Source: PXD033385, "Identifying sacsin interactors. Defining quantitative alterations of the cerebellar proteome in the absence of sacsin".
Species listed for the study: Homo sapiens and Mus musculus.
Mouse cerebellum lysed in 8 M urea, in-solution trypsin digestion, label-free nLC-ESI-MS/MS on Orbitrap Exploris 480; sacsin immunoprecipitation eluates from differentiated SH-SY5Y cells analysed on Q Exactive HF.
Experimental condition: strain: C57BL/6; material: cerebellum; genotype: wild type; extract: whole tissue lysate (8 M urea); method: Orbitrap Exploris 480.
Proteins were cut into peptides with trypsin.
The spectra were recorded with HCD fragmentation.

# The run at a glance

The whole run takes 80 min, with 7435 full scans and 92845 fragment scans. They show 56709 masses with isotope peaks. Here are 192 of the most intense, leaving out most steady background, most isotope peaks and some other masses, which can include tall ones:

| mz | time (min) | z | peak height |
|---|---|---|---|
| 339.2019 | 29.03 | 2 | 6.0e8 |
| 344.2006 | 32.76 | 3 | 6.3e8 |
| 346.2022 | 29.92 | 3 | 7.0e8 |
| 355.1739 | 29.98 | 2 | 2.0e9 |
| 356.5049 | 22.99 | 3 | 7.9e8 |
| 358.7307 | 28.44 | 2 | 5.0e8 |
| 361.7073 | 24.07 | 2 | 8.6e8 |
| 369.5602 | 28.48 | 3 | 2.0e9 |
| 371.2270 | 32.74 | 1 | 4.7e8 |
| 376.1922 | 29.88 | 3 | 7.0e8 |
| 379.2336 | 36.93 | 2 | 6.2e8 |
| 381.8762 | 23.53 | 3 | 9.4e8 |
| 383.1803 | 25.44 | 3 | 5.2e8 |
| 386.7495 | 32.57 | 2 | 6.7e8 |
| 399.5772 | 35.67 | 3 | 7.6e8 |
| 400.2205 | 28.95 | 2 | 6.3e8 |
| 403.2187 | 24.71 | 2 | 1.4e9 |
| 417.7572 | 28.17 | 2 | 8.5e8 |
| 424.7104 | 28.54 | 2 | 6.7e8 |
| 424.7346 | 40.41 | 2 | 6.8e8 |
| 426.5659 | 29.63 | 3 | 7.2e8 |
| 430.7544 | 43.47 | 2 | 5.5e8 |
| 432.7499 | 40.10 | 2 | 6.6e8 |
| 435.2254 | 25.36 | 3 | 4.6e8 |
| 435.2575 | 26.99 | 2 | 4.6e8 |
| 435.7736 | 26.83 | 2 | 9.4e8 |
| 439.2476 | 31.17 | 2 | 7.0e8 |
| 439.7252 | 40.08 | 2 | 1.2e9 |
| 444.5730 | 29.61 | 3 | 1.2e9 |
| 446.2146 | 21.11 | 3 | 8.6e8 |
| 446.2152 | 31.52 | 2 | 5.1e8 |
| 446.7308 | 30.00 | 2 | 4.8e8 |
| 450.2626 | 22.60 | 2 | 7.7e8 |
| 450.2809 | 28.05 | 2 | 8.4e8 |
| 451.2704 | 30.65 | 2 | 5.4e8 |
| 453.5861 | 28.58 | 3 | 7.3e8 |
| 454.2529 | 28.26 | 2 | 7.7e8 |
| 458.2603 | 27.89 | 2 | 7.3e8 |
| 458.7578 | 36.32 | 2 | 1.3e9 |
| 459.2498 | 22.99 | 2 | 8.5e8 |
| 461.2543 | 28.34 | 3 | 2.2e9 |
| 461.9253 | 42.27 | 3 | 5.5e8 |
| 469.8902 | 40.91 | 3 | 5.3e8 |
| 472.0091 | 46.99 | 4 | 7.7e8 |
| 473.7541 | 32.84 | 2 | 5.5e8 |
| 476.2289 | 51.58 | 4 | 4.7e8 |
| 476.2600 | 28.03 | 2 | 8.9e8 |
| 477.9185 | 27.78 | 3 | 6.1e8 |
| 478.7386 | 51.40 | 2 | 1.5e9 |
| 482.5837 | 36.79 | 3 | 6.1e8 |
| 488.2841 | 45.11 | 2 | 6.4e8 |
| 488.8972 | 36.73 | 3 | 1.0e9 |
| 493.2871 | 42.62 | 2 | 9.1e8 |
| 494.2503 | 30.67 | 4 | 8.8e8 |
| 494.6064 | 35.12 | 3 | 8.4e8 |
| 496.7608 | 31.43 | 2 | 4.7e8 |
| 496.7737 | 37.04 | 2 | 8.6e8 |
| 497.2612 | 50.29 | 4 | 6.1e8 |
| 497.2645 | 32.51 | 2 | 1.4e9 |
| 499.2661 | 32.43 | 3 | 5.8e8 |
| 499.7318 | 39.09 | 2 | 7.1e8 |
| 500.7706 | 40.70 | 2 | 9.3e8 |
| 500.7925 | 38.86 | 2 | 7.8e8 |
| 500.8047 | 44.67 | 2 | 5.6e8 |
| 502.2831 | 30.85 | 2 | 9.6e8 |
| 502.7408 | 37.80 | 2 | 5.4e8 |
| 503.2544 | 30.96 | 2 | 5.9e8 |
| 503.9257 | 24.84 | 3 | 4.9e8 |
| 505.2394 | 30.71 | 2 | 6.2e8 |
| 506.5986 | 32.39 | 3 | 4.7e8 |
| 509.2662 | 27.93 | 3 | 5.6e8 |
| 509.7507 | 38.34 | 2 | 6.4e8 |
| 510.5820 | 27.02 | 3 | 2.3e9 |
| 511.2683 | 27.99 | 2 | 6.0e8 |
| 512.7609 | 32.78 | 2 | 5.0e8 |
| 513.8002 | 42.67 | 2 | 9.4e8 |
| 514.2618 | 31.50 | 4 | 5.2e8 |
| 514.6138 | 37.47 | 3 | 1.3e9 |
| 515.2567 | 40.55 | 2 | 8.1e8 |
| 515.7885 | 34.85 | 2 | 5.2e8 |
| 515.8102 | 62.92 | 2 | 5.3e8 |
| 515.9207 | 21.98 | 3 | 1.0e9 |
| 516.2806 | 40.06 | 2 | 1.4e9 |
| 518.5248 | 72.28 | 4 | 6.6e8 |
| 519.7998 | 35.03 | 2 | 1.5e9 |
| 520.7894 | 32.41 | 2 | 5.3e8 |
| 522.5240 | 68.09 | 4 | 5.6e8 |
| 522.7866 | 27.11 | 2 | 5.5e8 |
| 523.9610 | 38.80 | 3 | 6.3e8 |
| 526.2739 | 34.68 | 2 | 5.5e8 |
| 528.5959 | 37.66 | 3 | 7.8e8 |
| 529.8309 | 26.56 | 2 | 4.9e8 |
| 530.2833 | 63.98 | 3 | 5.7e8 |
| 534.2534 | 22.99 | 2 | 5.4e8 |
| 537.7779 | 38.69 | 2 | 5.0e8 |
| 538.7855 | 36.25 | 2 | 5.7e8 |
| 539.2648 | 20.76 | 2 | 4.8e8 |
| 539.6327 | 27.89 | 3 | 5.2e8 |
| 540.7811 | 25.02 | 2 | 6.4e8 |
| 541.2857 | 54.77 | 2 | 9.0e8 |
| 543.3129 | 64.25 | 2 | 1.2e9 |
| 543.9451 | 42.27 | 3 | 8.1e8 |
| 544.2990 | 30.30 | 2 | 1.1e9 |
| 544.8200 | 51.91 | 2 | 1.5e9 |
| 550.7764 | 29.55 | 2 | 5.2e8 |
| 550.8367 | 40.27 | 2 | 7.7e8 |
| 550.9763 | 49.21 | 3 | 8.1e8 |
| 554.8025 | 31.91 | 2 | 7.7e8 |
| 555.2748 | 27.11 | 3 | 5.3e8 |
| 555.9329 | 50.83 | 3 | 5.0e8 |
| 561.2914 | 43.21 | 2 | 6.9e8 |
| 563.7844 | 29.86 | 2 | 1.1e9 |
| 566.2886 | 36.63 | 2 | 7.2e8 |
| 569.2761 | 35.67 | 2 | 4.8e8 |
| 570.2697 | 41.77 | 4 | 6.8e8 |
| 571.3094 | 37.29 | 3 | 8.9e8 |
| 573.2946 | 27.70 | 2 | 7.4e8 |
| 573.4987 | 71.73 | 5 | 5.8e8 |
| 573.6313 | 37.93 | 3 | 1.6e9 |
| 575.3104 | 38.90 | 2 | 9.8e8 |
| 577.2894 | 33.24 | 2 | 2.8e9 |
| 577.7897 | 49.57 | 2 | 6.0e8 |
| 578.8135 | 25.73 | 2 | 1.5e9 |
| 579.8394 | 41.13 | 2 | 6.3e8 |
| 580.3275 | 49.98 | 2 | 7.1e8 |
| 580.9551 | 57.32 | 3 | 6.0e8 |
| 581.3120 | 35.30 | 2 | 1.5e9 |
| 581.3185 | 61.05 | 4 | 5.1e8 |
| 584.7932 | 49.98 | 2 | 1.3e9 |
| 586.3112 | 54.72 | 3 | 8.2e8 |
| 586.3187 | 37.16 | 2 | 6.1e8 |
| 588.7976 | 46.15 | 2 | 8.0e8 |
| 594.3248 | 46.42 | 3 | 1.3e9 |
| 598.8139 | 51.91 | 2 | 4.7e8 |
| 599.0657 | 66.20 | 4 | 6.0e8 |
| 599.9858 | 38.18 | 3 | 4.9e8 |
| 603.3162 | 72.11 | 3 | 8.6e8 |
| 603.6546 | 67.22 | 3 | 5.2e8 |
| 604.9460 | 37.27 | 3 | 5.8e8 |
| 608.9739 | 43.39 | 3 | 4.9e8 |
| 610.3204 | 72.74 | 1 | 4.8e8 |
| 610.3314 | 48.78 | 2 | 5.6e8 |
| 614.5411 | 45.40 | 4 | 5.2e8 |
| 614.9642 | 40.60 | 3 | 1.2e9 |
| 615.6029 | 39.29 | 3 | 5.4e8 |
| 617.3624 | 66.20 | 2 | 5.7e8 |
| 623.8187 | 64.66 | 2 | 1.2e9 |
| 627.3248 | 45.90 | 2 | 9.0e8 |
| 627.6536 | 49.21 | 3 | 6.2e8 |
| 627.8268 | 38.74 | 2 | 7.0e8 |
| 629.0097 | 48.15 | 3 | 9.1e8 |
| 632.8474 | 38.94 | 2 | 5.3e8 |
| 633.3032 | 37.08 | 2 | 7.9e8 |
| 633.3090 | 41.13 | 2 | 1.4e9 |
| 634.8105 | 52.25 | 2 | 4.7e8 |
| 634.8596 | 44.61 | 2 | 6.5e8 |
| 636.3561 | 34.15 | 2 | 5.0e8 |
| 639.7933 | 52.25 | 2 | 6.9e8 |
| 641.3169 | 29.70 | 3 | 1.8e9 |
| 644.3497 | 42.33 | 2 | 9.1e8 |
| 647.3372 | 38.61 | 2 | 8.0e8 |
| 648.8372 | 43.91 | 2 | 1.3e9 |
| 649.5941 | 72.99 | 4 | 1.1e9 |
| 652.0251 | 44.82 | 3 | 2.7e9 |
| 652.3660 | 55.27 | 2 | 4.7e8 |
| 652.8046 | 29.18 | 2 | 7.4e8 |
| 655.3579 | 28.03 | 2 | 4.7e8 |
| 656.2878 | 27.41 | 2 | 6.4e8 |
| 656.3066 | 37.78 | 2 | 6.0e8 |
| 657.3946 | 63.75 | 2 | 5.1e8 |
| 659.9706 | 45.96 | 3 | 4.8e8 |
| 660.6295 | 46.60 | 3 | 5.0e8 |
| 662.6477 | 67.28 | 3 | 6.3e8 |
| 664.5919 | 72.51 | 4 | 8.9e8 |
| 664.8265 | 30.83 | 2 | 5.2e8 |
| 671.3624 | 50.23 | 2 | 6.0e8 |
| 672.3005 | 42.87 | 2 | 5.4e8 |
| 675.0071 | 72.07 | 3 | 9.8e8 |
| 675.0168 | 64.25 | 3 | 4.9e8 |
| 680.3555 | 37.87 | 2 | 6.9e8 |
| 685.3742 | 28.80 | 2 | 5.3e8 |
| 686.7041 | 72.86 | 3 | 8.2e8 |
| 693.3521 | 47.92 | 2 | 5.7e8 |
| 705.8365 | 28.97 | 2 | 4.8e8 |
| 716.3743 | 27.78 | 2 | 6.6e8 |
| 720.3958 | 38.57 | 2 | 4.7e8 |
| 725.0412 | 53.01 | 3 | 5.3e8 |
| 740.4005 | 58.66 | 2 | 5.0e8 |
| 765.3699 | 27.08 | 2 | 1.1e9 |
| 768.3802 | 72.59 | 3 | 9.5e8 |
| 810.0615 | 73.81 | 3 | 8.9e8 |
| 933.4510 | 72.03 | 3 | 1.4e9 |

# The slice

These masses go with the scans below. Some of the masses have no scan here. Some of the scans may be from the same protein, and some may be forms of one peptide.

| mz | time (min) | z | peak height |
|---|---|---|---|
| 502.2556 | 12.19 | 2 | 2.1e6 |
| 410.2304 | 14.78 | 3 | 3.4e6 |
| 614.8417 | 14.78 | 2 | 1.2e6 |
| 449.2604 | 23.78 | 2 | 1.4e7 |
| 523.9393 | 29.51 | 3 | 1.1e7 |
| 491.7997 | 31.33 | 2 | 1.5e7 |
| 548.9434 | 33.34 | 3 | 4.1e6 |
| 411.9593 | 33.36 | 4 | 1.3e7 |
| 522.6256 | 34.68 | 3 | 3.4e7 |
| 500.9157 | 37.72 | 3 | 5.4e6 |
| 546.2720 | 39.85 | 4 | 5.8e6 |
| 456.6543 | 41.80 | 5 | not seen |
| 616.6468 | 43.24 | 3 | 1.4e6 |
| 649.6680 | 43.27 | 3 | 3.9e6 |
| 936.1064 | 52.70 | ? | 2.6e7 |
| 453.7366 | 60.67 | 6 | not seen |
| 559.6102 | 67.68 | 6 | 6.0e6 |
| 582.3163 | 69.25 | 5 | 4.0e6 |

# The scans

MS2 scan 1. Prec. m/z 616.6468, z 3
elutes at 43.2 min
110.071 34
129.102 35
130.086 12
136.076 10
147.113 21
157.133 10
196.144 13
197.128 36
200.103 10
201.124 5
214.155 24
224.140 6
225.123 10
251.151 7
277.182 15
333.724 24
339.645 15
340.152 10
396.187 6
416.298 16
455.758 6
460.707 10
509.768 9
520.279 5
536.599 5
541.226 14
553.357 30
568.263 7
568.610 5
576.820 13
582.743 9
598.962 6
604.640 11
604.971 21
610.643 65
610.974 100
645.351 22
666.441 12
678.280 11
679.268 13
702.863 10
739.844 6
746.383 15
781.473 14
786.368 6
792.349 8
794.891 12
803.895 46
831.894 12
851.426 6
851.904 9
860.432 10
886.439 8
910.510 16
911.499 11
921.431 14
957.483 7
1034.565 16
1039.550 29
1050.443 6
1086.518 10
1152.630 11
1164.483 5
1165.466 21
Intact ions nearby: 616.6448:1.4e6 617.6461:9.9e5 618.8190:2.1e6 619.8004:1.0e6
What it could be:
  QLDSDHLEEDIHRLK (99%)
Protein: Neurofilament medium polypeptide (Nefm, P08553)
Interpreted peaks:
110.071 34 = imm. H
129.102 35 = y1-H2O
130.086 12 = y1-NH3
136.076 10 = ?
147.113 21 = y1
157.133 10 = ?
196.144 13 = ?
197.128 36 = ?
200.103 10 = ?
201.124 5 = ?
214.155 24 = a2
224.140 6 = b2-H2O
225.123 10 = b2-NH3
251.151 7 = internal-HL
277.182 15 = y4^2
333.724 24 = y5^2
339.645 15 = b6-H2O^2
340.152 10 = b3-NH3
396.187 6 = b7-H2O^2
416.298 16 = y3
455.758 6 = y7^2
460.707 10 = b8-H2O^2
509.768 9 = ?
520.279 5 = y8^2
536.599 5 = ?
541.226 14 = b5-H2O
553.357 30 = y4
568.263 7 = ?
568.610 5 = ?
576.820 13 = y9^2
582.743 9 = b10-H2O^2
598.962 6 = ?
604.640 11 = ?
604.971 21 = ?
610.643 65 = p-H2O^3
610.974 100 = p-NH3^3
645.351 22 = y10^2
666.441 12 = y5
678.280 11 = b6-H2O
679.268 13 = b6-NH3
702.863 10 = y11^2
739.844 6 = ?
746.383 15 = y12^2
781.473 14 = y6
786.368 6 = ?
792.349 8 = b7-NH3
794.891 12 = y13-H2O^2
803.895 46 = y13^2
831.894 12 = ?
851.426 6 = ?
851.904 9 = ?
860.432 10 = y14^2
886.439 8 = ?
910.510 16 = y7
911.499 11 = ?
921.431 14 = ?
957.483 7 = ?
1034.565 16 = ?
1039.550 29 = y8
1050.443 6 = b9-NH3
1086.518 10 = ?
1152.630 11 = y9
1164.483 5 = b10-H2O
1165.466 21 = b10-NH3

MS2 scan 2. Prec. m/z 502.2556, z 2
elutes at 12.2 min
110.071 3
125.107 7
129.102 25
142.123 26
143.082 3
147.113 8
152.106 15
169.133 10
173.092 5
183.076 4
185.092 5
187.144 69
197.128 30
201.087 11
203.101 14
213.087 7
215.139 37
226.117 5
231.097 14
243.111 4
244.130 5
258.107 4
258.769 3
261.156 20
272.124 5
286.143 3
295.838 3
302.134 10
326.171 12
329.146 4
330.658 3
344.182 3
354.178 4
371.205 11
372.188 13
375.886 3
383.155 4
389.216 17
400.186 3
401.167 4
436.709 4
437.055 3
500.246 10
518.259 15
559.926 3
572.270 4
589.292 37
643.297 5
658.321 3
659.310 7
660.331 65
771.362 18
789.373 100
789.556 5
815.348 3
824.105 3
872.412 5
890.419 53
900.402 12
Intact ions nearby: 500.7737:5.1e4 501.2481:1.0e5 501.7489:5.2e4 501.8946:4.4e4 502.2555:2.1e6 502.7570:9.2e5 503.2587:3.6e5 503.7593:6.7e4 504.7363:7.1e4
What it could be:
  LTEAAEQNK (99%)
Protein: Neurofilament medium polypeptide (Nefm, P08553)
Interpreted peaks:
110.071 3 = ?
125.107 7 = ?
129.102 25 = y1-H2O
142.123 26 = ?
143.082 3 = internal-AA
147.113 8 = y1
152.106 15 = ?
169.133 10 = ?
173.092 5 = internal-EA-CO
183.076 4 = internal-EA-H2O
185.092 5 = ?
187.144 69 = a2
197.128 30 = b2-H2O
201.087 11 = internal-EA
203.101 14 = internal-TE-CO
213.087 7 = internal-TE-H2O
215.139 37 = b2
226.117 5 = ?
231.097 14 = internal-TE
243.111 4 = internal-QN
244.130 5 = y2-NH3
258.107 4 = internal-EQ
258.769 3 = ?
261.156 20 = y2
272.124 5 = internal-EAA
286.143 3 = y5-H2O^2
295.838 3 = ?
302.134 10 = internal-TEA
326.171 12 = b3-H2O
329.146 4 = internal-AEQ
330.658 3 = ?
344.182 3 = b3
354.178 4 = ?
371.205 11 = y3-H2O
372.188 13 = y3-NH3
375.886 3 = ?
383.155 4 = ?
389.216 17 = y3
400.186 3 = internal-AAEQ
401.167 4 = internal-EAAE
436.709 4 = y8-H2O^2
437.055 3 = ?
500.246 10 = y4-H2O
518.259 15 = y4
559.926 3 = ?
572.270 4 = y5-NH3
589.292 37 = y5
643.297 5 = y6-NH3
658.321 3 = ?
659.310 7 = ?
660.331 65 = y6
771.362 18 = y7-H2O
789.373 100 = y7
789.556 5 = ?
815.348 3 = ?
824.105 3 = ?
872.412 5 = y8-H2O
890.419 53 = y8
900.402 12 = ?

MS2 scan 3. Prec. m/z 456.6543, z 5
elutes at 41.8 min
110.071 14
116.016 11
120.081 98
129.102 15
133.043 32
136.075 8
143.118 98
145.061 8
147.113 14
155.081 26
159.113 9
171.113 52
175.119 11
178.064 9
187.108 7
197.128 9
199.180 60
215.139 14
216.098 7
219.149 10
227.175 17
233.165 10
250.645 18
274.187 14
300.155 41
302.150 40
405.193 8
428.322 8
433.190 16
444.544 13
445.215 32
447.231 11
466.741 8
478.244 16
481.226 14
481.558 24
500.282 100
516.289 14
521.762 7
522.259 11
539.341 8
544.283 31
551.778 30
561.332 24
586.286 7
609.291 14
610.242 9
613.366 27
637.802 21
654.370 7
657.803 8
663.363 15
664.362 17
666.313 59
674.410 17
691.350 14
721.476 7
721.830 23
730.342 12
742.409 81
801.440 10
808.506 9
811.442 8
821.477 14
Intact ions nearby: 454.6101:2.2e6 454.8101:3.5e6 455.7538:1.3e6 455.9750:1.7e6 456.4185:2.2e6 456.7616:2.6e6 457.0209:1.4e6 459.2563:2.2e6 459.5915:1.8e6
What it could be:
  VSGALIRPLPSQQMFDHVRK (90%)
Protein: Protein disulfide-isomerase TMX3 (Tmx3, Q8BXZ1)
Interpreted peaks:
110.071 14 = imm. H
116.016 11 = ?
120.081 98 = imm. F
129.102 15 = y1-H2O
133.043 32 = ?
136.075 8 = ?
143.118 98 = ?
145.061 8 = ?
147.113 14 = y1
155.081 26 = ?
159.113 9 = a2
171.113 52 = ?
175.119 11 = ?
178.064 9 = ?
187.108 7 = b2
197.128 9 = ?
199.180 60 = ?
215.139 14 = ?
216.098 7 = ?
219.149 10 = ?
227.175 17 = ?
233.165 10 = ?
250.645 18 = ?
274.187 14 = ?
300.155 41 = ?
302.150 40 = ?
405.193 8 = ?
428.322 8 = ?
433.190 16 = ?
444.544 13 = ?
445.215 32 = ?
447.231 11 = ?
466.741 8 = y7^2
478.244 16 = ?
481.226 14 = ?
481.558 24 = ?
500.282 100 = ?
516.289 14 = ?
521.762 7 = y8-H2O^2
522.259 11 = y8-NH3^2
539.341 8 = y4
544.283 31 = ?
551.778 30 = ?
561.332 24 = ?
586.286 7 = y9-NH3^2
609.291 14 = ?
610.242 9 = ?
613.366 27 = ?
637.802 21 = ?
654.370 7 = y5
657.803 8 = ?
663.363 15 = ?
664.362 17 = ?
666.313 59 = ?
674.410 17 = ?
691.350 14 = ?
721.476 7 = ?
721.830 23 = ?
730.342 12 = ?
742.409 81 = ?
801.440 10 = y6
808.506 9 = ?
811.442 8 = ?
821.477 14 = ?
Likely co-fragmented peptide: RSGSGVFISDIVK (3+, m/z 455.59): b5 445.22, b6 544.28, y6 674.41, b7 691.35, y7 821.48

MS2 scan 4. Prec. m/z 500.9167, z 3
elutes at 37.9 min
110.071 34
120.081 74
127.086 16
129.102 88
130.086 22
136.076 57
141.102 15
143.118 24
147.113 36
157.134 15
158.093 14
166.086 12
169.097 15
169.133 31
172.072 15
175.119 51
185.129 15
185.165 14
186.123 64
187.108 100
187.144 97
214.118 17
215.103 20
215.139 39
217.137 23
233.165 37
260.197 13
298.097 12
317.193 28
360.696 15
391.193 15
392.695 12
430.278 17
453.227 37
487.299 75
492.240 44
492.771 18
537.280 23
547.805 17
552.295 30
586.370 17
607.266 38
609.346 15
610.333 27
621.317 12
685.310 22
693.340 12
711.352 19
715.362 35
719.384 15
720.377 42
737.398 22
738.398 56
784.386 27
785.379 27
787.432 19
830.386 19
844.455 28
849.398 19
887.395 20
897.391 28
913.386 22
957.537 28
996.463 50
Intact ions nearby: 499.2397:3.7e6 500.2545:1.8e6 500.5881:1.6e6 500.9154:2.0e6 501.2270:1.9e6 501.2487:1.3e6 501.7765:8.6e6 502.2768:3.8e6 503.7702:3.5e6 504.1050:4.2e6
What it could be:
  NVYKFELDTSER (99%)
Protein: Dolichyl-diphosphooligosaccharide--protein glycosyltransferase subunit 2 (Rpn2, Q9DBG6)
Interpreted peaks:
110.071 34 = ?
120.081 74 = imm. F
127.086 16 = ?
129.102 88 = ?
130.086 22 = ?
136.076 57 = imm. Y
141.102 15 = ?
143.118 24 = ?
147.113 36 = ?
157.134 15 = ?
158.093 14 = y1-NH3
166.086 12 = ?
169.097 15 = ?
169.133 31 = ?
172.072 15 = ?
175.119 51 = y1
185.129 15 = ?
185.165 14 = ?
186.123 64 = a2
187.108 100 = ?
187.144 97 = ?
214.118 17 = b2
215.103 20 = ?
215.139 39 = ?
217.137 23 = ?
233.165 37 = ?
260.197 13 = ?
298.097 12 = ?
317.193 28 = ?
360.696 15 = ?
391.193 15 = y3
392.695 12 = ?
430.278 17 = ?
453.227 37 = ?
487.299 75 = ?
492.240 44 = y4
492.771 18 = ?
537.280 23 = ?
547.805 17 = ?
552.295 30 = ?
586.370 17 = ?
607.266 38 = y5
609.346 15 = ?
610.333 27 = ?
621.317 12 = ?
685.310 22 = ?
693.340 12 = ?
711.352 19 = ?
715.362 35 = ?
719.384 15 = ?
720.377 42 = ?
737.398 22 = ?
738.398 56 = ?
784.386 27 = ?
785.379 27 = ?
787.432 19 = ?
830.386 19 = ?
844.455 28 = ?
849.398 19 = y7
887.395 20 = ?
897.391 28 = ?
913.386 22 = ?
957.537 28 = ?
996.463 50 = y8

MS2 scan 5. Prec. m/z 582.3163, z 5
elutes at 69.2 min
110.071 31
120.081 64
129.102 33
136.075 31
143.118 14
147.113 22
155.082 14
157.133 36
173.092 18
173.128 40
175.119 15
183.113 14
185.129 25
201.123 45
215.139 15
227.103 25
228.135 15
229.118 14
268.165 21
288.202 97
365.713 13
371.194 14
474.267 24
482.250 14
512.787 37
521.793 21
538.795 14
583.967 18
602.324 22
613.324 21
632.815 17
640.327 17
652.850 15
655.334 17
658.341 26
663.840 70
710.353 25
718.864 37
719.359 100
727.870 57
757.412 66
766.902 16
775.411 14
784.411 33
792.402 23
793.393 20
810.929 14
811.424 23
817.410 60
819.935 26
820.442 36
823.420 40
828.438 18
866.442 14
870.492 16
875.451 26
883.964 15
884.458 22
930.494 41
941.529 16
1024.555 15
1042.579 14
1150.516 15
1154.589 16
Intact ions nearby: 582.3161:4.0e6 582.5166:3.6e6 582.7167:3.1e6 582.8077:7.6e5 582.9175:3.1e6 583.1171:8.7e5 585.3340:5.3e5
What it could be:
  LGKEETVLATVQALQTASHLSQQADLR (99%)
Protein: Dolichyl-diphosphooligosaccharide--protein glycosyltransferase subunit 2 (Rpn2, Q9DBG6)
Interpreted peaks:
110.071 31 = imm. H
120.081 64 = ?
129.102 33 = ?
136.075 31 = ?
143.118 14 = a2
147.113 22 = ?
155.082 14 = internal-AT-H2O
157.133 36 = internal-LA-CO
173.092 18 = internal-AT
173.128 40 = internal-TV-CO
175.119 15 = y1
183.113 14 = internal-TV-H2O
185.129 25 = internal-LA
201.123 45 = internal-TV
215.139 15 = ?
227.103 25 = ?
228.135 15 = internal-VQ
229.118 14 = internal-DL
268.165 21 = ?
288.202 97 = y2
365.713 13 = ?
371.194 14 = ?
474.267 24 = y4
482.250 14 = ?
512.787 37 = b10-H2O^2
521.793 21 = b10^2
538.795 14 = ?
583.967 18 = ?
602.324 22 = y5
613.324 21 = y11^2
632.815 17 = ?
640.327 17 = b6-H2O
652.850 15 = ?
655.334 17 = y12-NH3^2
658.341 26 = b6
663.840 70 = y12^2
710.353 25 = ?
718.864 37 = y13-H2O^2
719.359 100 = y13-NH3^2
727.870 57 = y13^2
757.412 66 = b7
766.902 16 = ?
775.411 14 = y14-H2O^2
784.411 33 = y14^2
792.402 23 = ?
793.393 20 = ?
810.929 14 = y15-H2O^2
811.424 23 = y15-NH3^2
817.410 60 = y7
819.935 26 = y15^2
820.442 36 = y15^2 M+1
823.420 40 = ?
828.438 18 = ?
866.442 14 = ?
870.492 16 = b8
875.451 26 = y16-NH3^2
883.964 15 = y16^2
884.458 22 = y16^2 M+1
930.494 41 = y8
941.529 16 = b9
1024.555 15 = ?
1042.579 14 = b10
1150.516 15 = ?
1154.589 16 = y10

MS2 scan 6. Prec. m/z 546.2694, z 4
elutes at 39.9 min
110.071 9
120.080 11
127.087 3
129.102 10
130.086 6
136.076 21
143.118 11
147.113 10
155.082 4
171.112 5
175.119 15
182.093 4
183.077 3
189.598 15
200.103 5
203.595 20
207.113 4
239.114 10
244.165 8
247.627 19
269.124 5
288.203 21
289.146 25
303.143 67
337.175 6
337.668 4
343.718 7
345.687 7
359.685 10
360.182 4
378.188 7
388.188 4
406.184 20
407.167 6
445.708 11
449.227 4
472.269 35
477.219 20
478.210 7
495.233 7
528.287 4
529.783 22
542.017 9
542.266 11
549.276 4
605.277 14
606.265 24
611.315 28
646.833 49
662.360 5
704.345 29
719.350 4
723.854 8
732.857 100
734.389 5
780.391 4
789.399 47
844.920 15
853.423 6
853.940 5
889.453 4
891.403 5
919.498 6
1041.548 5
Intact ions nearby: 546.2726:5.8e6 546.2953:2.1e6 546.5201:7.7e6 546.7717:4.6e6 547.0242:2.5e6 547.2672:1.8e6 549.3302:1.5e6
What it could be:
  QAS[Dehydrated]HAQLGDAYDQEIRELR (65%)
Protein: Neurofilament medium polypeptide (Nefm, P08553), if the peptide is right
Interpreted peaks:
110.071 9 = imm. H
120.080 11 = ?
127.087 3 = ?
129.102 10 = ?
130.086 6 = ?
136.076 21 = imm. Y
143.118 11 = internal-LG-CO
147.113 10 = ?
155.082 4 = ?
171.112 5 = internal-LG
175.119 15 = y1
182.093 4 = b2-H2O
183.077 3 = b2-NH3
189.598 15 = ?
200.103 5 = b2
203.595 20 = b4^2
207.113 4 = ?
239.114 10 = b5^2
244.165 8 = ?
247.627 19 = ?
269.124 5 = b3
288.203 21 = y2
289.146 25 = ?
303.143 67 = b6^2
337.175 6 = ?
337.668 4 = ?
343.718 7 = y5^2
345.687 7 = ?
359.685 10 = b7^2
360.182 4 = ?
378.188 7 = a4
388.188 4 = ?
406.184 20 = b4
407.167 6 = ?
445.708 11 = b9^2
449.227 4 = a5
472.269 35 = y7^2
477.219 20 = b5
478.210 7 = ?
495.233 7 = ?
528.287 4 = ?
529.783 22 = y8^2
542.017 9 = p-NH3^4
542.266 11 = p-NH3^4 M+1
549.276 4 = ?
605.277 14 = b6
606.265 24 = ?
611.315 28 = y9^2
646.833 49 = y10^2
662.360 5 = ?
704.345 29 = y11^2
719.350 4 = ?
723.854 8 = y12-H2O^2
732.857 100 = y12^2
734.389 5 = ?
780.391 4 = y13-H2O^2
789.399 47 = y13^2
844.920 15 = y14-NH3^2
853.423 6 = y14^2
853.940 5 = ?
889.453 4 = ?
891.403 5 = ?
919.498 6 = ?
1041.548 5 = ?

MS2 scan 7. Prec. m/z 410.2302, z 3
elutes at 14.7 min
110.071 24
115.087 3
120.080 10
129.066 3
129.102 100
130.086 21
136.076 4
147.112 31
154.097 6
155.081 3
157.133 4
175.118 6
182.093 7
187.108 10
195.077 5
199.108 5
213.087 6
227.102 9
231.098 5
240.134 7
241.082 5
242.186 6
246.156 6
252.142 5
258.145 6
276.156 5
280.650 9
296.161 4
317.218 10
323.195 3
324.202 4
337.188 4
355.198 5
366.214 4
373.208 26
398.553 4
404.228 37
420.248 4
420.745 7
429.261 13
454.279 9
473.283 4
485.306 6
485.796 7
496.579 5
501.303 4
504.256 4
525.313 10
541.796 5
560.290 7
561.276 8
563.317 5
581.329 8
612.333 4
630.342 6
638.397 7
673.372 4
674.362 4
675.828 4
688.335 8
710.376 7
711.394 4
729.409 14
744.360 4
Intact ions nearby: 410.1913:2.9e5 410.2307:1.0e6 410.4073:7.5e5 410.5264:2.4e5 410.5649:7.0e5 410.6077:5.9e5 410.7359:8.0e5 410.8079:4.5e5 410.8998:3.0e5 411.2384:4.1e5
What it could be:
  EEIKVEKPEK (99%)
Protein: Neurofilament medium polypeptide (Nefm, P08553)
Interpreted peaks:
110.071 24 = ?
115.087 3 = ?
120.080 10 = ?
129.066 3 = ?
129.102 100 = y1-H2O
130.086 21 = y1-NH3
136.076 4 = ?
147.112 31 = y1
154.097 6 = ?
155.081 3 = ?
157.133 4 = ?
175.118 6 = ?
182.093 7 = ?
187.108 10 = y3^2
195.077 5 = ?
199.108 5 = internal-PE-CO
213.087 6 = ?
227.102 9 = internal-PE
231.098 5 = a2
240.134 7 = ?
241.082 5 = b2-H2O
242.186 6 = internal-IK
246.156 6 = ?
252.142 5 = ?
258.145 6 = y2-H2O
276.156 5 = y2
280.650 9 = ?
296.161 4 = ?
317.218 10 = ?
323.195 3 = ?
324.202 4 = y8^3
337.188 4 = ?
355.198 5 = y3-H2O
366.214 4 = ?
373.208 26 = y3
398.553 4 = ?
404.228 37 = p-H2O^3
420.248 4 = y7-H2O^2
420.745 7 = y7-NH3^2
429.261 13 = y7^2
454.279 9 = ?
473.283 4 = ?
485.306 6 = internal-KVEK
485.796 7 = y8^2
496.579 5 = ?
501.303 4 = y4
504.256 4 = ?
525.313 10 = ?
541.796 5 = b9^2
560.290 7 = ?
561.276 8 = ?
563.317 5 = ?
581.329 8 = b5-H2O
612.333 4 = y5-H2O
630.342 6 = y5
638.397 7 = ?
673.372 4 = ?
674.362 4 = ?
675.828 4 = ?
688.335 8 = ?
710.376 7 = b6-H2O
711.394 4 = y6-H2O
729.409 14 = y6
744.360 4 = ?

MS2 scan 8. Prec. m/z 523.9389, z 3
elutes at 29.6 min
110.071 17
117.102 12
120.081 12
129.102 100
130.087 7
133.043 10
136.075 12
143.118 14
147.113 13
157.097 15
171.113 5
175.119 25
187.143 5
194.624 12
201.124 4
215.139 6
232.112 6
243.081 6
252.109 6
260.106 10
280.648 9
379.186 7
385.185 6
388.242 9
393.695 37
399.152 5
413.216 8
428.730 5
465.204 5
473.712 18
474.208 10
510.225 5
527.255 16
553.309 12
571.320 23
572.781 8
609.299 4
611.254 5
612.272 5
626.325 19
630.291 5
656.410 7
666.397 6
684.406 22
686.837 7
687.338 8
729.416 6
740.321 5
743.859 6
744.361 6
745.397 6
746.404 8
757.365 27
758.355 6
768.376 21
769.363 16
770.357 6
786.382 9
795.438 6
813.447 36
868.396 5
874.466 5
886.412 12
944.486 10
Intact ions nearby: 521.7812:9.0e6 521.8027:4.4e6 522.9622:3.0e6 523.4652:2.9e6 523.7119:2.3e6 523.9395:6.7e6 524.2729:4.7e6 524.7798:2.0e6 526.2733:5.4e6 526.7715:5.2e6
What it could be:
  ELRATLEMVNHEK (99%)
Protein: Neurofilament medium polypeptide (Nefm, P08553)
Interpreted peaks:
110.071 17 = imm. H
117.102 12 = ?
120.081 12 = ?
129.102 100 = y1-H2O
130.087 7 = y1-NH3
133.043 10 = ?
136.075 12 = ?
143.118 14 = ?
147.113 13 = y1
157.097 15 = ?
171.113 5 = ?
175.119 25 = ?
187.143 5 = ?
194.624 12 = ?
201.124 4 = ?
215.139 6 = a2
232.112 6 = ?
243.081 6 = ?
252.109 6 = ?
260.106 10 = ?
280.648 9 = ?
379.186 7 = y6^2
385.185 6 = ?
388.242 9 = ?
393.695 37 = ?
399.152 5 = ?
413.216 8 = y3
428.730 5 = ?
465.204 5 = ?
473.712 18 = ?
474.208 10 = ?
510.225 5 = y4-NH3
527.255 16 = y4
553.309 12 = b5-H2O
571.320 23 = b5
572.781 8 = ?
609.299 4 = y5-NH3
611.254 5 = ?
612.272 5 = ?
626.325 19 = y5
630.291 5 = ?
656.410 7 = a6
666.397 6 = b6-H2O
684.406 22 = b6
686.837 7 = ?
687.338 8 = ?
729.416 6 = ?
740.321 5 = ?
743.859 6 = ?
744.361 6 = ?
745.397 6 = ?
746.404 8 = ?
757.365 27 = y6
758.355 6 = ?
768.376 21 = ?
769.363 16 = ?
770.357 6 = ?
786.382 9 = ?
795.438 6 = b7-H2O
813.447 36 = b7
868.396 5 = y7-H2O
874.466 5 = ?
886.412 12 = y7
944.486 10 = b8

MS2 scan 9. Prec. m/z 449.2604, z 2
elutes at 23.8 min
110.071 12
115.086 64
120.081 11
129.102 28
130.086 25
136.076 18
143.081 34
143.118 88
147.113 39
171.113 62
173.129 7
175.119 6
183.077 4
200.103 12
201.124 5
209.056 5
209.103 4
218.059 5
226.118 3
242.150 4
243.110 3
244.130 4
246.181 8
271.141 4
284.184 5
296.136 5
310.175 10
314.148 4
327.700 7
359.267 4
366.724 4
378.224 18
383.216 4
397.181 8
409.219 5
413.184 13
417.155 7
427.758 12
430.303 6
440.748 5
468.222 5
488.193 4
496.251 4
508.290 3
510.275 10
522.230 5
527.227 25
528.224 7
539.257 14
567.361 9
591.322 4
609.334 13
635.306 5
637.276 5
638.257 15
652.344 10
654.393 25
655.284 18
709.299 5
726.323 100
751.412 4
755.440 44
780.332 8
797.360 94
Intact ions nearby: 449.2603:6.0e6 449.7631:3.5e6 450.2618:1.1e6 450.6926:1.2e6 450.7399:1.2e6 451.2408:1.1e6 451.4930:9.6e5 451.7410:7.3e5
What it could be:
  [Carbamyl]-VTSHAIVK (85%)
Protein: Neurofilament medium polypeptide (Nefm, P08553)
Interpreted peaks:
110.071 12 = imm. H
115.086 64 = a1
120.081 11 = ?
129.102 28 = y1-H2O
130.086 25 = y1-NH3
136.076 18 = ?
143.081 34 = b1
143.118 88 = ?
147.113 39 = y1
171.113 62 = ?
173.129 7 = ?
175.119 6 = ?
183.077 4 = ?
200.103 12 = ?
201.124 5 = ?
209.056 5 = ?
209.103 4 = ?
218.059 5 = ?
226.118 3 = b2-H2O
242.150 4 = ?
243.110 3 = ?
244.130 4 = b2
246.181 8 = y2
271.141 4 = ?
284.184 5 = y5^2
296.136 5 = internal-SHA
310.175 10 = ?
314.148 4 = ?
327.700 7 = y6^2
359.267 4 = y3
366.724 4 = ?
378.224 18 = y7^2
383.216 4 = ?
397.181 8 = internal-TSHA
409.219 5 = internal-SHAI
413.184 13 = ?
417.155 7 = ?
427.758 12 = ?
430.303 6 = y4
440.748 5 = p-NH3^2
468.222 5 = b4
488.193 4 = ?
496.251 4 = ?
508.290 3 = ?
510.275 10 = ?
522.230 5 = ?
527.227 25 = ?
528.224 7 = ?
539.257 14 = b5
567.361 9 = y5
591.322 4 = ?
609.334 13 = ?
635.306 5 = ?
637.276 5 = ?
638.257 15 = ?
652.344 10 = b6
654.393 25 = y6
655.284 18 = ?
709.299 5 = ?
726.323 100 = ?
751.412 4 = b7
755.440 44 = y7
780.332 8 = ?
797.360 94 = ?

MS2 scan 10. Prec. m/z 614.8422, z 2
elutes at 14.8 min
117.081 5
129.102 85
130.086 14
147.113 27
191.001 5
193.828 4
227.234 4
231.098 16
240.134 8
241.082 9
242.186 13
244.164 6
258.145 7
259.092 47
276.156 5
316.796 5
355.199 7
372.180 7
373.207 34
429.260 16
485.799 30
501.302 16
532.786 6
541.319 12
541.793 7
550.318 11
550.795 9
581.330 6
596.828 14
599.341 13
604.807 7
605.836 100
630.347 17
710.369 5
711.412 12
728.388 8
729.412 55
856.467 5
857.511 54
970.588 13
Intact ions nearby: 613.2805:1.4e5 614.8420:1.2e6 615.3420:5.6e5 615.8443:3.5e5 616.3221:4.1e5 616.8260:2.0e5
The same neutral mass as scan 7, at another charge and at about the same time. The peaks in common include that scan's y1, y2, y3, y4, y5, y6, y7^2 and y8^2.
What it could be:
  EEIKVEKPEK (99%)
Protein: Neurofilament medium polypeptide (Nefm, P08553)
Interpreted peaks:
117.081 5 = ?
129.102 85 = y1-H2O
130.086 14 = y1-NH3
147.113 27 = y1
191.001 5 = ?
193.828 4 = ?
227.234 4 = ?
231.098 16 = a2
240.134 8 = ?
241.082 9 = b2-H2O
242.186 13 = internal-IK
244.164 6 = ?
258.145 7 = y2-H2O
259.092 47 = b2
276.156 5 = y2
316.796 5 = ?
355.199 7 = y3-H2O
372.180 7 = b3
373.207 34 = y3
429.260 16 = y7^2
485.799 30 = y8^2
501.302 16 = y4
532.786 6 = b9-H2O^2
541.319 12 = y9-H2O^2
541.793 7 = b9^2
550.318 11 = y9^2
550.795 9 = ?
581.330 6 = b5-H2O
596.828 14 = ?
599.341 13 = b5
604.807 7 = ?
605.836 100 = p-H2O^2
630.347 17 = y5
710.369 5 = b6-H2O
711.412 12 = y6-H2O
728.388 8 = b6
729.412 55 = y6
856.467 5 = b7
857.511 54 = y7
970.588 13 = y8

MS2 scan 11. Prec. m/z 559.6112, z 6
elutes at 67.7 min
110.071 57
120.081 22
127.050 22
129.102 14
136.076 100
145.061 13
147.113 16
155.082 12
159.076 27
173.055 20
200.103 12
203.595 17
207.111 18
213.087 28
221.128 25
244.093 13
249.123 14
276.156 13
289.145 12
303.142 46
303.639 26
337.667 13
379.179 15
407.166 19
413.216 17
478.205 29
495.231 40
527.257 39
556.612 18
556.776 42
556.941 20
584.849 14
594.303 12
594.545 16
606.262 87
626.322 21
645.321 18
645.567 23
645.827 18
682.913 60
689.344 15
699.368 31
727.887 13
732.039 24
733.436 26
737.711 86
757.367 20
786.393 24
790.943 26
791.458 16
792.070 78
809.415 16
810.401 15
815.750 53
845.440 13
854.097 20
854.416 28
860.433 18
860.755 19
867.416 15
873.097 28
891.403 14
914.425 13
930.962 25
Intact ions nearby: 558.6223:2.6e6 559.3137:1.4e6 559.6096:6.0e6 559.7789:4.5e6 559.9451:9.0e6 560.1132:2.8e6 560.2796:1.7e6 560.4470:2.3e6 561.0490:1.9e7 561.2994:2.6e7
Against scan 8, this peptide measures about 1782.83 Da heavier. Shared peaks include that scan's y1, y3, y4, y5 and y6.
What it could be:
  QASHAQLGDAYDQEIRELRATLEMVNHEK (99%)
Protein: Neurofilament medium polypeptide (Nefm, P08553)
Interpreted peaks:
110.071 57 = imm. H
120.081 22 = ?
127.050 22 = ?
129.102 14 = y1-H2O
136.076 100 = imm. Y
145.061 13 = internal-GD-CO
147.113 16 = y1
155.082 12 = ?
159.076 27 = internal-AS
173.055 20 = internal-GD
200.103 12 = b2
203.595 17 = b4-H2O^2
207.111 18 = y3^2
213.087 28 = ?
221.128 25 = ?
244.093 13 = internal-DQ
249.123 14 = ?
276.156 13 = y2
289.145 12 = ?
303.142 46 = b6-H2O^2
303.639 26 = b6-NH3^2
337.667 13 = ?
379.179 15 = ?
407.166 19 = b4-NH3
413.216 17 = y3
478.205 29 = b5-NH3
495.231 40 = b5
527.257 39 = y4
556.612 18 = p-H2O^6
556.776 42 = p-NH3^6
556.941 20 = p-NH3^6 M+1
584.849 14 = ?
594.303 12 = ?
594.545 16 = ?
606.262 87 = b6-NH3
626.322 21 = y5
645.321 18 = ?
645.567 23 = ?
645.827 18 = ?
682.913 60 = ?
689.344 15 = ?
699.368 31 = y17^3
727.887 13 = ?
732.039 24 = ?
733.436 26 = ?
737.711 86 = y18^3
757.367 20 = y6
786.393 24 = ?
790.943 26 = ?
791.458 16 = ?
792.070 78 = y19^3
809.415 16 = ?
810.401 15 = ?
815.750 53 = y20^3
845.440 13 = ?
854.097 20 = y21^3
854.416 28 = ?
860.433 18 = ?
860.755 19 = ?
867.416 15 = ?
873.097 28 = y22^3
891.403 14 = b9-NH3
914.425 13 = ?
930.962 25 = ?

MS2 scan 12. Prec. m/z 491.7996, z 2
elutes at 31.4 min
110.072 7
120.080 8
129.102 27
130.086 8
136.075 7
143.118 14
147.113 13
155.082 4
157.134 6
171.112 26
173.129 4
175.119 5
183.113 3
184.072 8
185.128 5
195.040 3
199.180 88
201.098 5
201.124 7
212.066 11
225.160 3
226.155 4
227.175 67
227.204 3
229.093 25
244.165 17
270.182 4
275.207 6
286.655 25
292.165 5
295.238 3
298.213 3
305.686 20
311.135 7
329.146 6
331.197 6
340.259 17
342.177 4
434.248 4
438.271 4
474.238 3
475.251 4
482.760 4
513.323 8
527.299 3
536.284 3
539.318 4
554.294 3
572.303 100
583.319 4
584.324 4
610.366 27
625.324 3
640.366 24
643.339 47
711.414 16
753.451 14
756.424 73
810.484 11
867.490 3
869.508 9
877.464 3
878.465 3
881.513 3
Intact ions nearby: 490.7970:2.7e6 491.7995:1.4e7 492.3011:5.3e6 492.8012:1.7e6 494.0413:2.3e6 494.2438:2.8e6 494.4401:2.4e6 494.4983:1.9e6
What it could be:
  LLLAPGSSPK (99%)
Protein: Apoptosis-inducing factor 3 (Aifm3, Q3TY86)
Interpreted peaks:
110.072 7 = ?
120.080 8 = ?
129.102 27 = y1-H2O
130.086 8 = y1-NH3
136.075 7 = ?
143.118 14 = ?
147.113 13 = y1
155.082 4 = internal-PG
157.134 6 = internal-LA-CO
171.112 26 = ?
173.129 4 = ?
175.119 5 = ?
183.113 3 = ?
184.072 8 = ?
185.128 5 = internal-LA
195.040 3 = ?
199.180 88 = a2
201.098 5 = ?
201.124 7 = ?
212.066 11 = ?
225.160 3 = ?
226.155 4 = y2-H2O
227.175 67 = b2
227.204 3 = ?
229.093 25 = ?
244.165 17 = y2
270.182 4 = ?
275.207 6 = ?
286.655 25 = y6^2
292.165 5 = ?
295.238 3 = ?
298.213 3 = internal-LLA
305.686 20 = ?
311.135 7 = ?
329.146 6 = internal-PGSS
331.197 6 = y3
340.259 17 = b3
342.177 4 = ?
434.248 4 = ?
438.271 4 = ?
474.238 3 = ?
475.251 4 = y5
482.760 4 = ?
513.323 8 = ?
527.299 3 = ?
536.284 3 = ?
539.318 4 = ?
554.294 3 = y6-H2O
572.303 100 = y6
583.319 4 = ?
584.324 4 = ?
610.366 27 = ?
625.324 3 = y7-H2O
640.366 24 = ?
643.339 47 = y7
711.414 16 = ?
753.451 14 = ?
756.424 73 = y8
810.484 11 = ?
867.490 3 = ?
869.508 9 = y9
877.464 3 = ?
878.465 3 = ?
881.513 3 = ?

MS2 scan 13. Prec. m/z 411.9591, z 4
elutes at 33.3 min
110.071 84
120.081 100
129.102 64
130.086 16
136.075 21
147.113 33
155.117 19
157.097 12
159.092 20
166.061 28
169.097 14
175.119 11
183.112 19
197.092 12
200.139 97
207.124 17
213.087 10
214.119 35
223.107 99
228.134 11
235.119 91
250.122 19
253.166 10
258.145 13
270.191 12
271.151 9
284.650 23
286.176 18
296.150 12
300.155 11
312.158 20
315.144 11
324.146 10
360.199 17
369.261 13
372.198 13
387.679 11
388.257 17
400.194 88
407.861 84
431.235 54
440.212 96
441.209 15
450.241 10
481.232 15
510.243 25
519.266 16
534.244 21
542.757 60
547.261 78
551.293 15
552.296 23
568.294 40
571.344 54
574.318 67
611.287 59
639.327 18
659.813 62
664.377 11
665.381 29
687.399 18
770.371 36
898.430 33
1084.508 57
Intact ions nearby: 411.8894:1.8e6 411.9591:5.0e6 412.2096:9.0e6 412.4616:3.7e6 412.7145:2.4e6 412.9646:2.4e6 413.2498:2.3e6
What it could be:
  VNIPHWQMAHAQGR (99%)
Protein: Apoptosis-inducing factor 3 (Aifm3, Q3TY86)
Interpreted peaks:
110.071 84 = imm. H
120.081 100 = ?
129.102 64 = ?
130.086 16 = ?
136.075 21 = ?
147.113 33 = ?
155.117 19 = ?
157.097 12 = ?
159.092 20 = imm. W
166.061 28 = ?
169.097 14 = ?
175.119 11 = y1
183.112 19 = ?
197.092 12 = b2-NH3
200.139 97 = ?
207.124 17 = ?
213.087 10 = ?
214.119 35 = b2
223.107 99 = ?
228.134 11 = ?
235.119 91 = ?
250.122 19 = ?
253.166 10 = ?
258.145 13 = ?
270.191 12 = ?
271.151 9 = ?
284.650 23 = y5^2
286.176 18 = ?
296.150 12 = ?
300.155 11 = ?
312.158 20 = ?
315.144 11 = ?
324.146 10 = ?
360.199 17 = y3
369.261 13 = ?
372.198 13 = ?
387.679 11 = ?
388.257 17 = ?
400.194 88 = ?
407.861 84 = y10^3
431.235 54 = y4
440.212 96 = y11^3
441.209 15 = y8-NH3^2
450.241 10 = ?
481.232 15 = ?
510.243 25 = ?
519.266 16 = ?
534.244 21 = y9-NH3^2
542.757 60 = y9^2
547.261 78 = ?
551.293 15 = ?
552.296 23 = ?
568.294 40 = y5
571.344 54 = ?
574.318 67 = ?
611.287 59 = y10^2
639.327 18 = y6
659.813 62 = y11^2
664.377 11 = ?
665.381 29 = ?
687.399 18 = ?
770.371 36 = y7
898.430 33 = y8
1084.508 57 = y9

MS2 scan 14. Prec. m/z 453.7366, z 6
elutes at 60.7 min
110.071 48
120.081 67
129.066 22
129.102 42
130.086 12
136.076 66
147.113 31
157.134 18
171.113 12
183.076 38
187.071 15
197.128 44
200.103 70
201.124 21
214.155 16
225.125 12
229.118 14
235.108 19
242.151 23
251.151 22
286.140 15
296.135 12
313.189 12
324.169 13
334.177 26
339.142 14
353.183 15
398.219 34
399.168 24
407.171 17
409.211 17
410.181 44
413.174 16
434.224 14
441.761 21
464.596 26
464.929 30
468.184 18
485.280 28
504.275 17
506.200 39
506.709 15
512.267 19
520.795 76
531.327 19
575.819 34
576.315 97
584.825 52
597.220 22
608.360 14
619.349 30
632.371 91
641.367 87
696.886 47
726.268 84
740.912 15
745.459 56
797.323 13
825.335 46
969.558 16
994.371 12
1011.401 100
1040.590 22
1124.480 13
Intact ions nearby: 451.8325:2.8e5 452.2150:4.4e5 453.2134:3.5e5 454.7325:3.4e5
What it could be:
  SNHEEEVADLLAQIQASHITVERK (99%)
Protein: Neurofilament medium polypeptide (Nefm, P08553)
Interpreted peaks:
110.071 48 = imm. H
120.081 67 = ?
129.066 22 = ?
129.102 42 = y1-H2O
130.086 12 = y1-NH3
136.076 66 = ?
147.113 31 = y1
157.134 18 = ?
171.113 12 = internal-VA
183.076 38 = ?
187.071 15 = internal-AD
197.128 44 = ?
200.103 70 = internal-AQ
201.124 21 = internal-TV
214.155 16 = internal-QI-CO
225.125 12 = ?
229.118 14 = internal-EV
235.108 19 = ?
242.151 23 = internal-QI
251.151 22 = internal-HI
286.140 15 = internal-VAD
296.135 12 = internal-ASH
313.189 12 = internal-LAQ
324.169 13 = ?
334.177 26 = ?
339.142 14 = b3
353.183 15 = ?
398.219 34 = ?
399.168 24 = ?
407.171 17 = ?
409.211 17 = ?
410.181 44 = ?
413.174 16 = b7^2
434.224 14 = ?
441.761 21 = y7^2
464.596 26 = ?
464.929 30 = ?
468.184 18 = b4
485.280 28 = y8^2
504.275 17 = ?
506.200 39 = b9^2
506.709 15 = ?
512.267 19 = ?
520.795 76 = y9^2
531.327 19 = y4
575.819 34 = y10-H2O^2
576.315 97 = y10-NH3^2
584.825 52 = y10^2
597.220 22 = b5
608.360 14 = ?
619.349 30 = ?
632.371 91 = y5
641.367 87 = y11^2
696.886 47 = y12-NH3^2
726.268 84 = b6
740.912 15 = y13^2
745.459 56 = y6
797.323 13 = ?
825.335 46 = b7
969.558 16 = y8
994.371 12 = b9-NH3
1011.401 100 = b9
1040.590 22 = y9
1124.480 13 = b10

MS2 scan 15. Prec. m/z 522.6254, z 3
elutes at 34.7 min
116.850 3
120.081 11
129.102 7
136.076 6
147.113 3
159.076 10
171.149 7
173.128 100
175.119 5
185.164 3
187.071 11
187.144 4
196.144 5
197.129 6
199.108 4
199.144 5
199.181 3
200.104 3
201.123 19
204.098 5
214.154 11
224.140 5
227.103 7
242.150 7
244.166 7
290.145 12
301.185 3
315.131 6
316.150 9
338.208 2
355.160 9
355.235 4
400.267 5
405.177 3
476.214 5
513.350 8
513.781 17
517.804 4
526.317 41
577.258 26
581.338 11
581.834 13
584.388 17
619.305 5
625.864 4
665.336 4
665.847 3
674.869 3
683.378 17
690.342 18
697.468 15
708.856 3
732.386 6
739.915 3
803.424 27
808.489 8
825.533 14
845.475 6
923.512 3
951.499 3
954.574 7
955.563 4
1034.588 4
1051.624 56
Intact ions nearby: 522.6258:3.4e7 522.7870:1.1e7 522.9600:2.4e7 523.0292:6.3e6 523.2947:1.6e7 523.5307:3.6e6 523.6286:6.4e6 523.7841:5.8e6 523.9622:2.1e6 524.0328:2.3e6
What it could be:
  SLDAQPEQLALRPK (99%)
Protein: Apoptosis-inducing factor 3 (Aifm3, Q3TY86)
Interpreted peaks:
116.850 3 = ?
120.081 11 = ?
129.102 7 = y1-H2O
136.076 6 = ?
147.113 3 = y1
159.076 10 = internal-DA-CO
171.149 7 = ?
173.128 100 = a2
175.119 5 = ?
185.164 3 = ?
187.071 11 = internal-DA
187.144 4 = ?
196.144 5 = ?
197.129 6 = ?
199.108 4 = internal-PE-CO
199.144 5 = ?
199.181 3 = ?
200.104 3 = internal-AQ
201.123 19 = b2
204.098 5 = ?
214.154 11 = ?
224.140 5 = ?
227.103 7 = internal-PE
242.150 7 = ?
244.166 7 = y2
290.145 12 = ?
301.185 3 = ?
315.131 6 = internal-DAQ
316.150 9 = b3
338.208 2 = ?
355.160 9 = internal-QPE
355.235 4 = ?
400.267 5 = y3
405.177 3 = ?
476.214 5 = ?
513.350 8 = y4
513.781 17 = ?
517.804 4 = y9-NH3^2
526.317 41 = y9^2
577.258 26 = ?
581.338 11 = y10-H2O^2
581.834 13 = y10-NH3^2
584.388 17 = y5
619.305 5 = ?
625.864 4 = y11^2
665.336 4 = ?
665.847 3 = ?
674.869 3 = y12-NH3^2
683.378 17 = y12^2
690.342 18 = ?
697.468 15 = y6
708.856 3 = ?
732.386 6 = ?
739.915 3 = y13^2
803.424 27 = ?
808.489 8 = ?
825.533 14 = y7
845.475 6 = ?
923.512 3 = ?
951.499 3 = ?
954.574 7 = y8
955.563 4 = ?
1034.588 4 = ?
1051.624 56 = y9
Likely co-fragmented peptide: QLLLTADDR (2+, m/z 522.79): y1 175.12, b2 242.15, y2 290.15, b3 355.24, y5 577.26, y6 690.34, y7 803.42

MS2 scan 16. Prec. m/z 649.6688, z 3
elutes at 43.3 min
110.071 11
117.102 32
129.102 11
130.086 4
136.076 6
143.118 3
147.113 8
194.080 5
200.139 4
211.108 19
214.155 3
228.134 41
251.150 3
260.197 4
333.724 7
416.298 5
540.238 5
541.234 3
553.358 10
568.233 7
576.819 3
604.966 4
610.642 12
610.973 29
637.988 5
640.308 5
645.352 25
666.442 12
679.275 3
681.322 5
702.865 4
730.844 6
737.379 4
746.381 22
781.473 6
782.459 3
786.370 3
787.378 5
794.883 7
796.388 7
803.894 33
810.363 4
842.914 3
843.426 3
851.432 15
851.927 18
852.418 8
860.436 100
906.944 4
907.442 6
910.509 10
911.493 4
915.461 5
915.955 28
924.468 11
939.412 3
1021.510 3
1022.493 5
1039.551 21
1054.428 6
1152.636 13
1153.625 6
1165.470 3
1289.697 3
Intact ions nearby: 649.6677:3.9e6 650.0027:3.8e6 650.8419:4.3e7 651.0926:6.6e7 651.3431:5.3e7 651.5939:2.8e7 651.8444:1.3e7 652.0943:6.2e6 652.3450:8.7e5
Against scan 1, this peptide measures about 99.07 Da heavier. Recurring here: that scan's y8, y9, y9^2, y10^2, y11^2, y12^2, y13^2 and y14^2.
What it could be:
  VQLDSDHLEEDIHRLK (99%)
Protein: Neurofilament medium polypeptide (Nefm, P08553)
Interpreted peaks:
110.071 11 = imm. H
117.102 32 = ?
129.102 11 = y1-H2O
130.086 4 = y1-NH3
136.076 6 = ?
143.118 3 = ?
147.113 8 = y1
194.080 5 = ?
200.139 4 = a2
211.108 19 = b2-NH3
214.155 3 = ?
228.134 41 = b2
251.150 3 = internal-HL
260.197 4 = y2
333.724 7 = y5^2
416.298 5 = y3
540.238 5 = ?
541.234 3 = ?
553.358 10 = y4
568.233 7 = ?
576.819 3 = y9^2
604.966 4 = ?
610.642 12 = ?
610.973 29 = ?
637.988 5 = ?
640.308 5 = ?
645.352 25 = y10^2
666.442 12 = y5
679.275 3 = ?
681.322 5 = ?
702.865 4 = y11^2
730.844 6 = ?
737.379 4 = y12-H2O^2
746.381 22 = y12^2
781.473 6 = y6
782.459 3 = ?
786.370 3 = ?
787.378 5 = ?
794.883 7 = y13-H2O^2
796.388 7 = ?
803.894 33 = y13^2
810.363 4 = ?
842.914 3 = ?
843.426 3 = ?
851.432 15 = y14-H2O^2
851.927 18 = y14-NH3^2
852.418 8 = ?
860.436 100 = y14^2
906.944 4 = ?
907.442 6 = ?
910.509 10 = y7
911.493 4 = ?
915.461 5 = y15-H2O^2
915.955 28 = y15-NH3^2
924.468 11 = y15^2
939.412 3 = ?
1021.510 3 = ?
1022.493 5 = ?
1039.551 21 = y8
1054.428 6 = ?
1152.636 13 = y9
1153.625 6 = ?
1165.470 3 = ?
1289.697 3 = y10

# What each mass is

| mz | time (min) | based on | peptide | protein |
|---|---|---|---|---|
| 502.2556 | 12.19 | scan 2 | LTEAAEQNK | Nefm |
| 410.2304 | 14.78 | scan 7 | EEIKVEKPEK | Nefm |
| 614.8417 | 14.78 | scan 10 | EEIKVEKPEK | Nefm |
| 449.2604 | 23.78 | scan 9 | [Carbamyl]-VTSHAIVK | Nefm |
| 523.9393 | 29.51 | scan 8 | ELRATLEMVNHEK | Nefm |
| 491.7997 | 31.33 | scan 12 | LLLAPGSSPK | Aifm3 |
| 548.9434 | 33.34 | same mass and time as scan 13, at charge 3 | VNIPHWQMAHAQGR | Aifm3 |
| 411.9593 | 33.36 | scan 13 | VNIPHWQMAHAQGR | Aifm3 |
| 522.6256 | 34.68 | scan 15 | SLDAQPEQLALRPK | Aifm3 |
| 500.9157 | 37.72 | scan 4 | NVYKFELDTSER | Rpn2 |
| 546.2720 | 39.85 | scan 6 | QAS[Dehydrated]HAQLGDAYDQEIRELR (uncertain) | Nefm, if the peptide is right |
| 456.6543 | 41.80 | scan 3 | VSGALIRPLPSQQMFDHVRK | Tmx3 |
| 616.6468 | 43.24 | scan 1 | QLDSDHLEEDIHRLK | Nefm |
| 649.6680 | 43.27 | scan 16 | VQLDSDHLEEDIHRLK | Nefm |
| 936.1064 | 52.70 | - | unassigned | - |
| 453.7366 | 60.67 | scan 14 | SNHEEEVADLLAQIQASHITVERK | Nefm |
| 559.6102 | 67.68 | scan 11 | QASHAQLGDAYDQEIRELRATLEMVNHEK | Nefm |
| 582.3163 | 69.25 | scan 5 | LGKEETVLATVQALQTASHLSQQADLR | Rpn2 |

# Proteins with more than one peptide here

- Scans 1, 2, 7, 8, 9, 10, 11, 14 and 16: 8 peptides of Neurofilament medium polypeptide (Nefm, P08553). These scans cover residues 138-166, 169-184, 234-257, 297-305, 593-602 and 835-842 of its 848 residues. Scan 6 may belong here too.
- Scans 4 and 5: 2 peptides of Dolichyl-diphosphooligosaccharide--protein glycosyltransferase subunit 2 (Rpn2, Q9DBG6). These scans cover residues 152-178 and 457-468 of its 631 residues.
- Scans 12, 13 and 15: 3 peptides of Apoptosis-inducing factor 3 (Aifm3, Q3TY86). These scans cover residues 241-254, 293-302 and 481-494 of its 605 residues.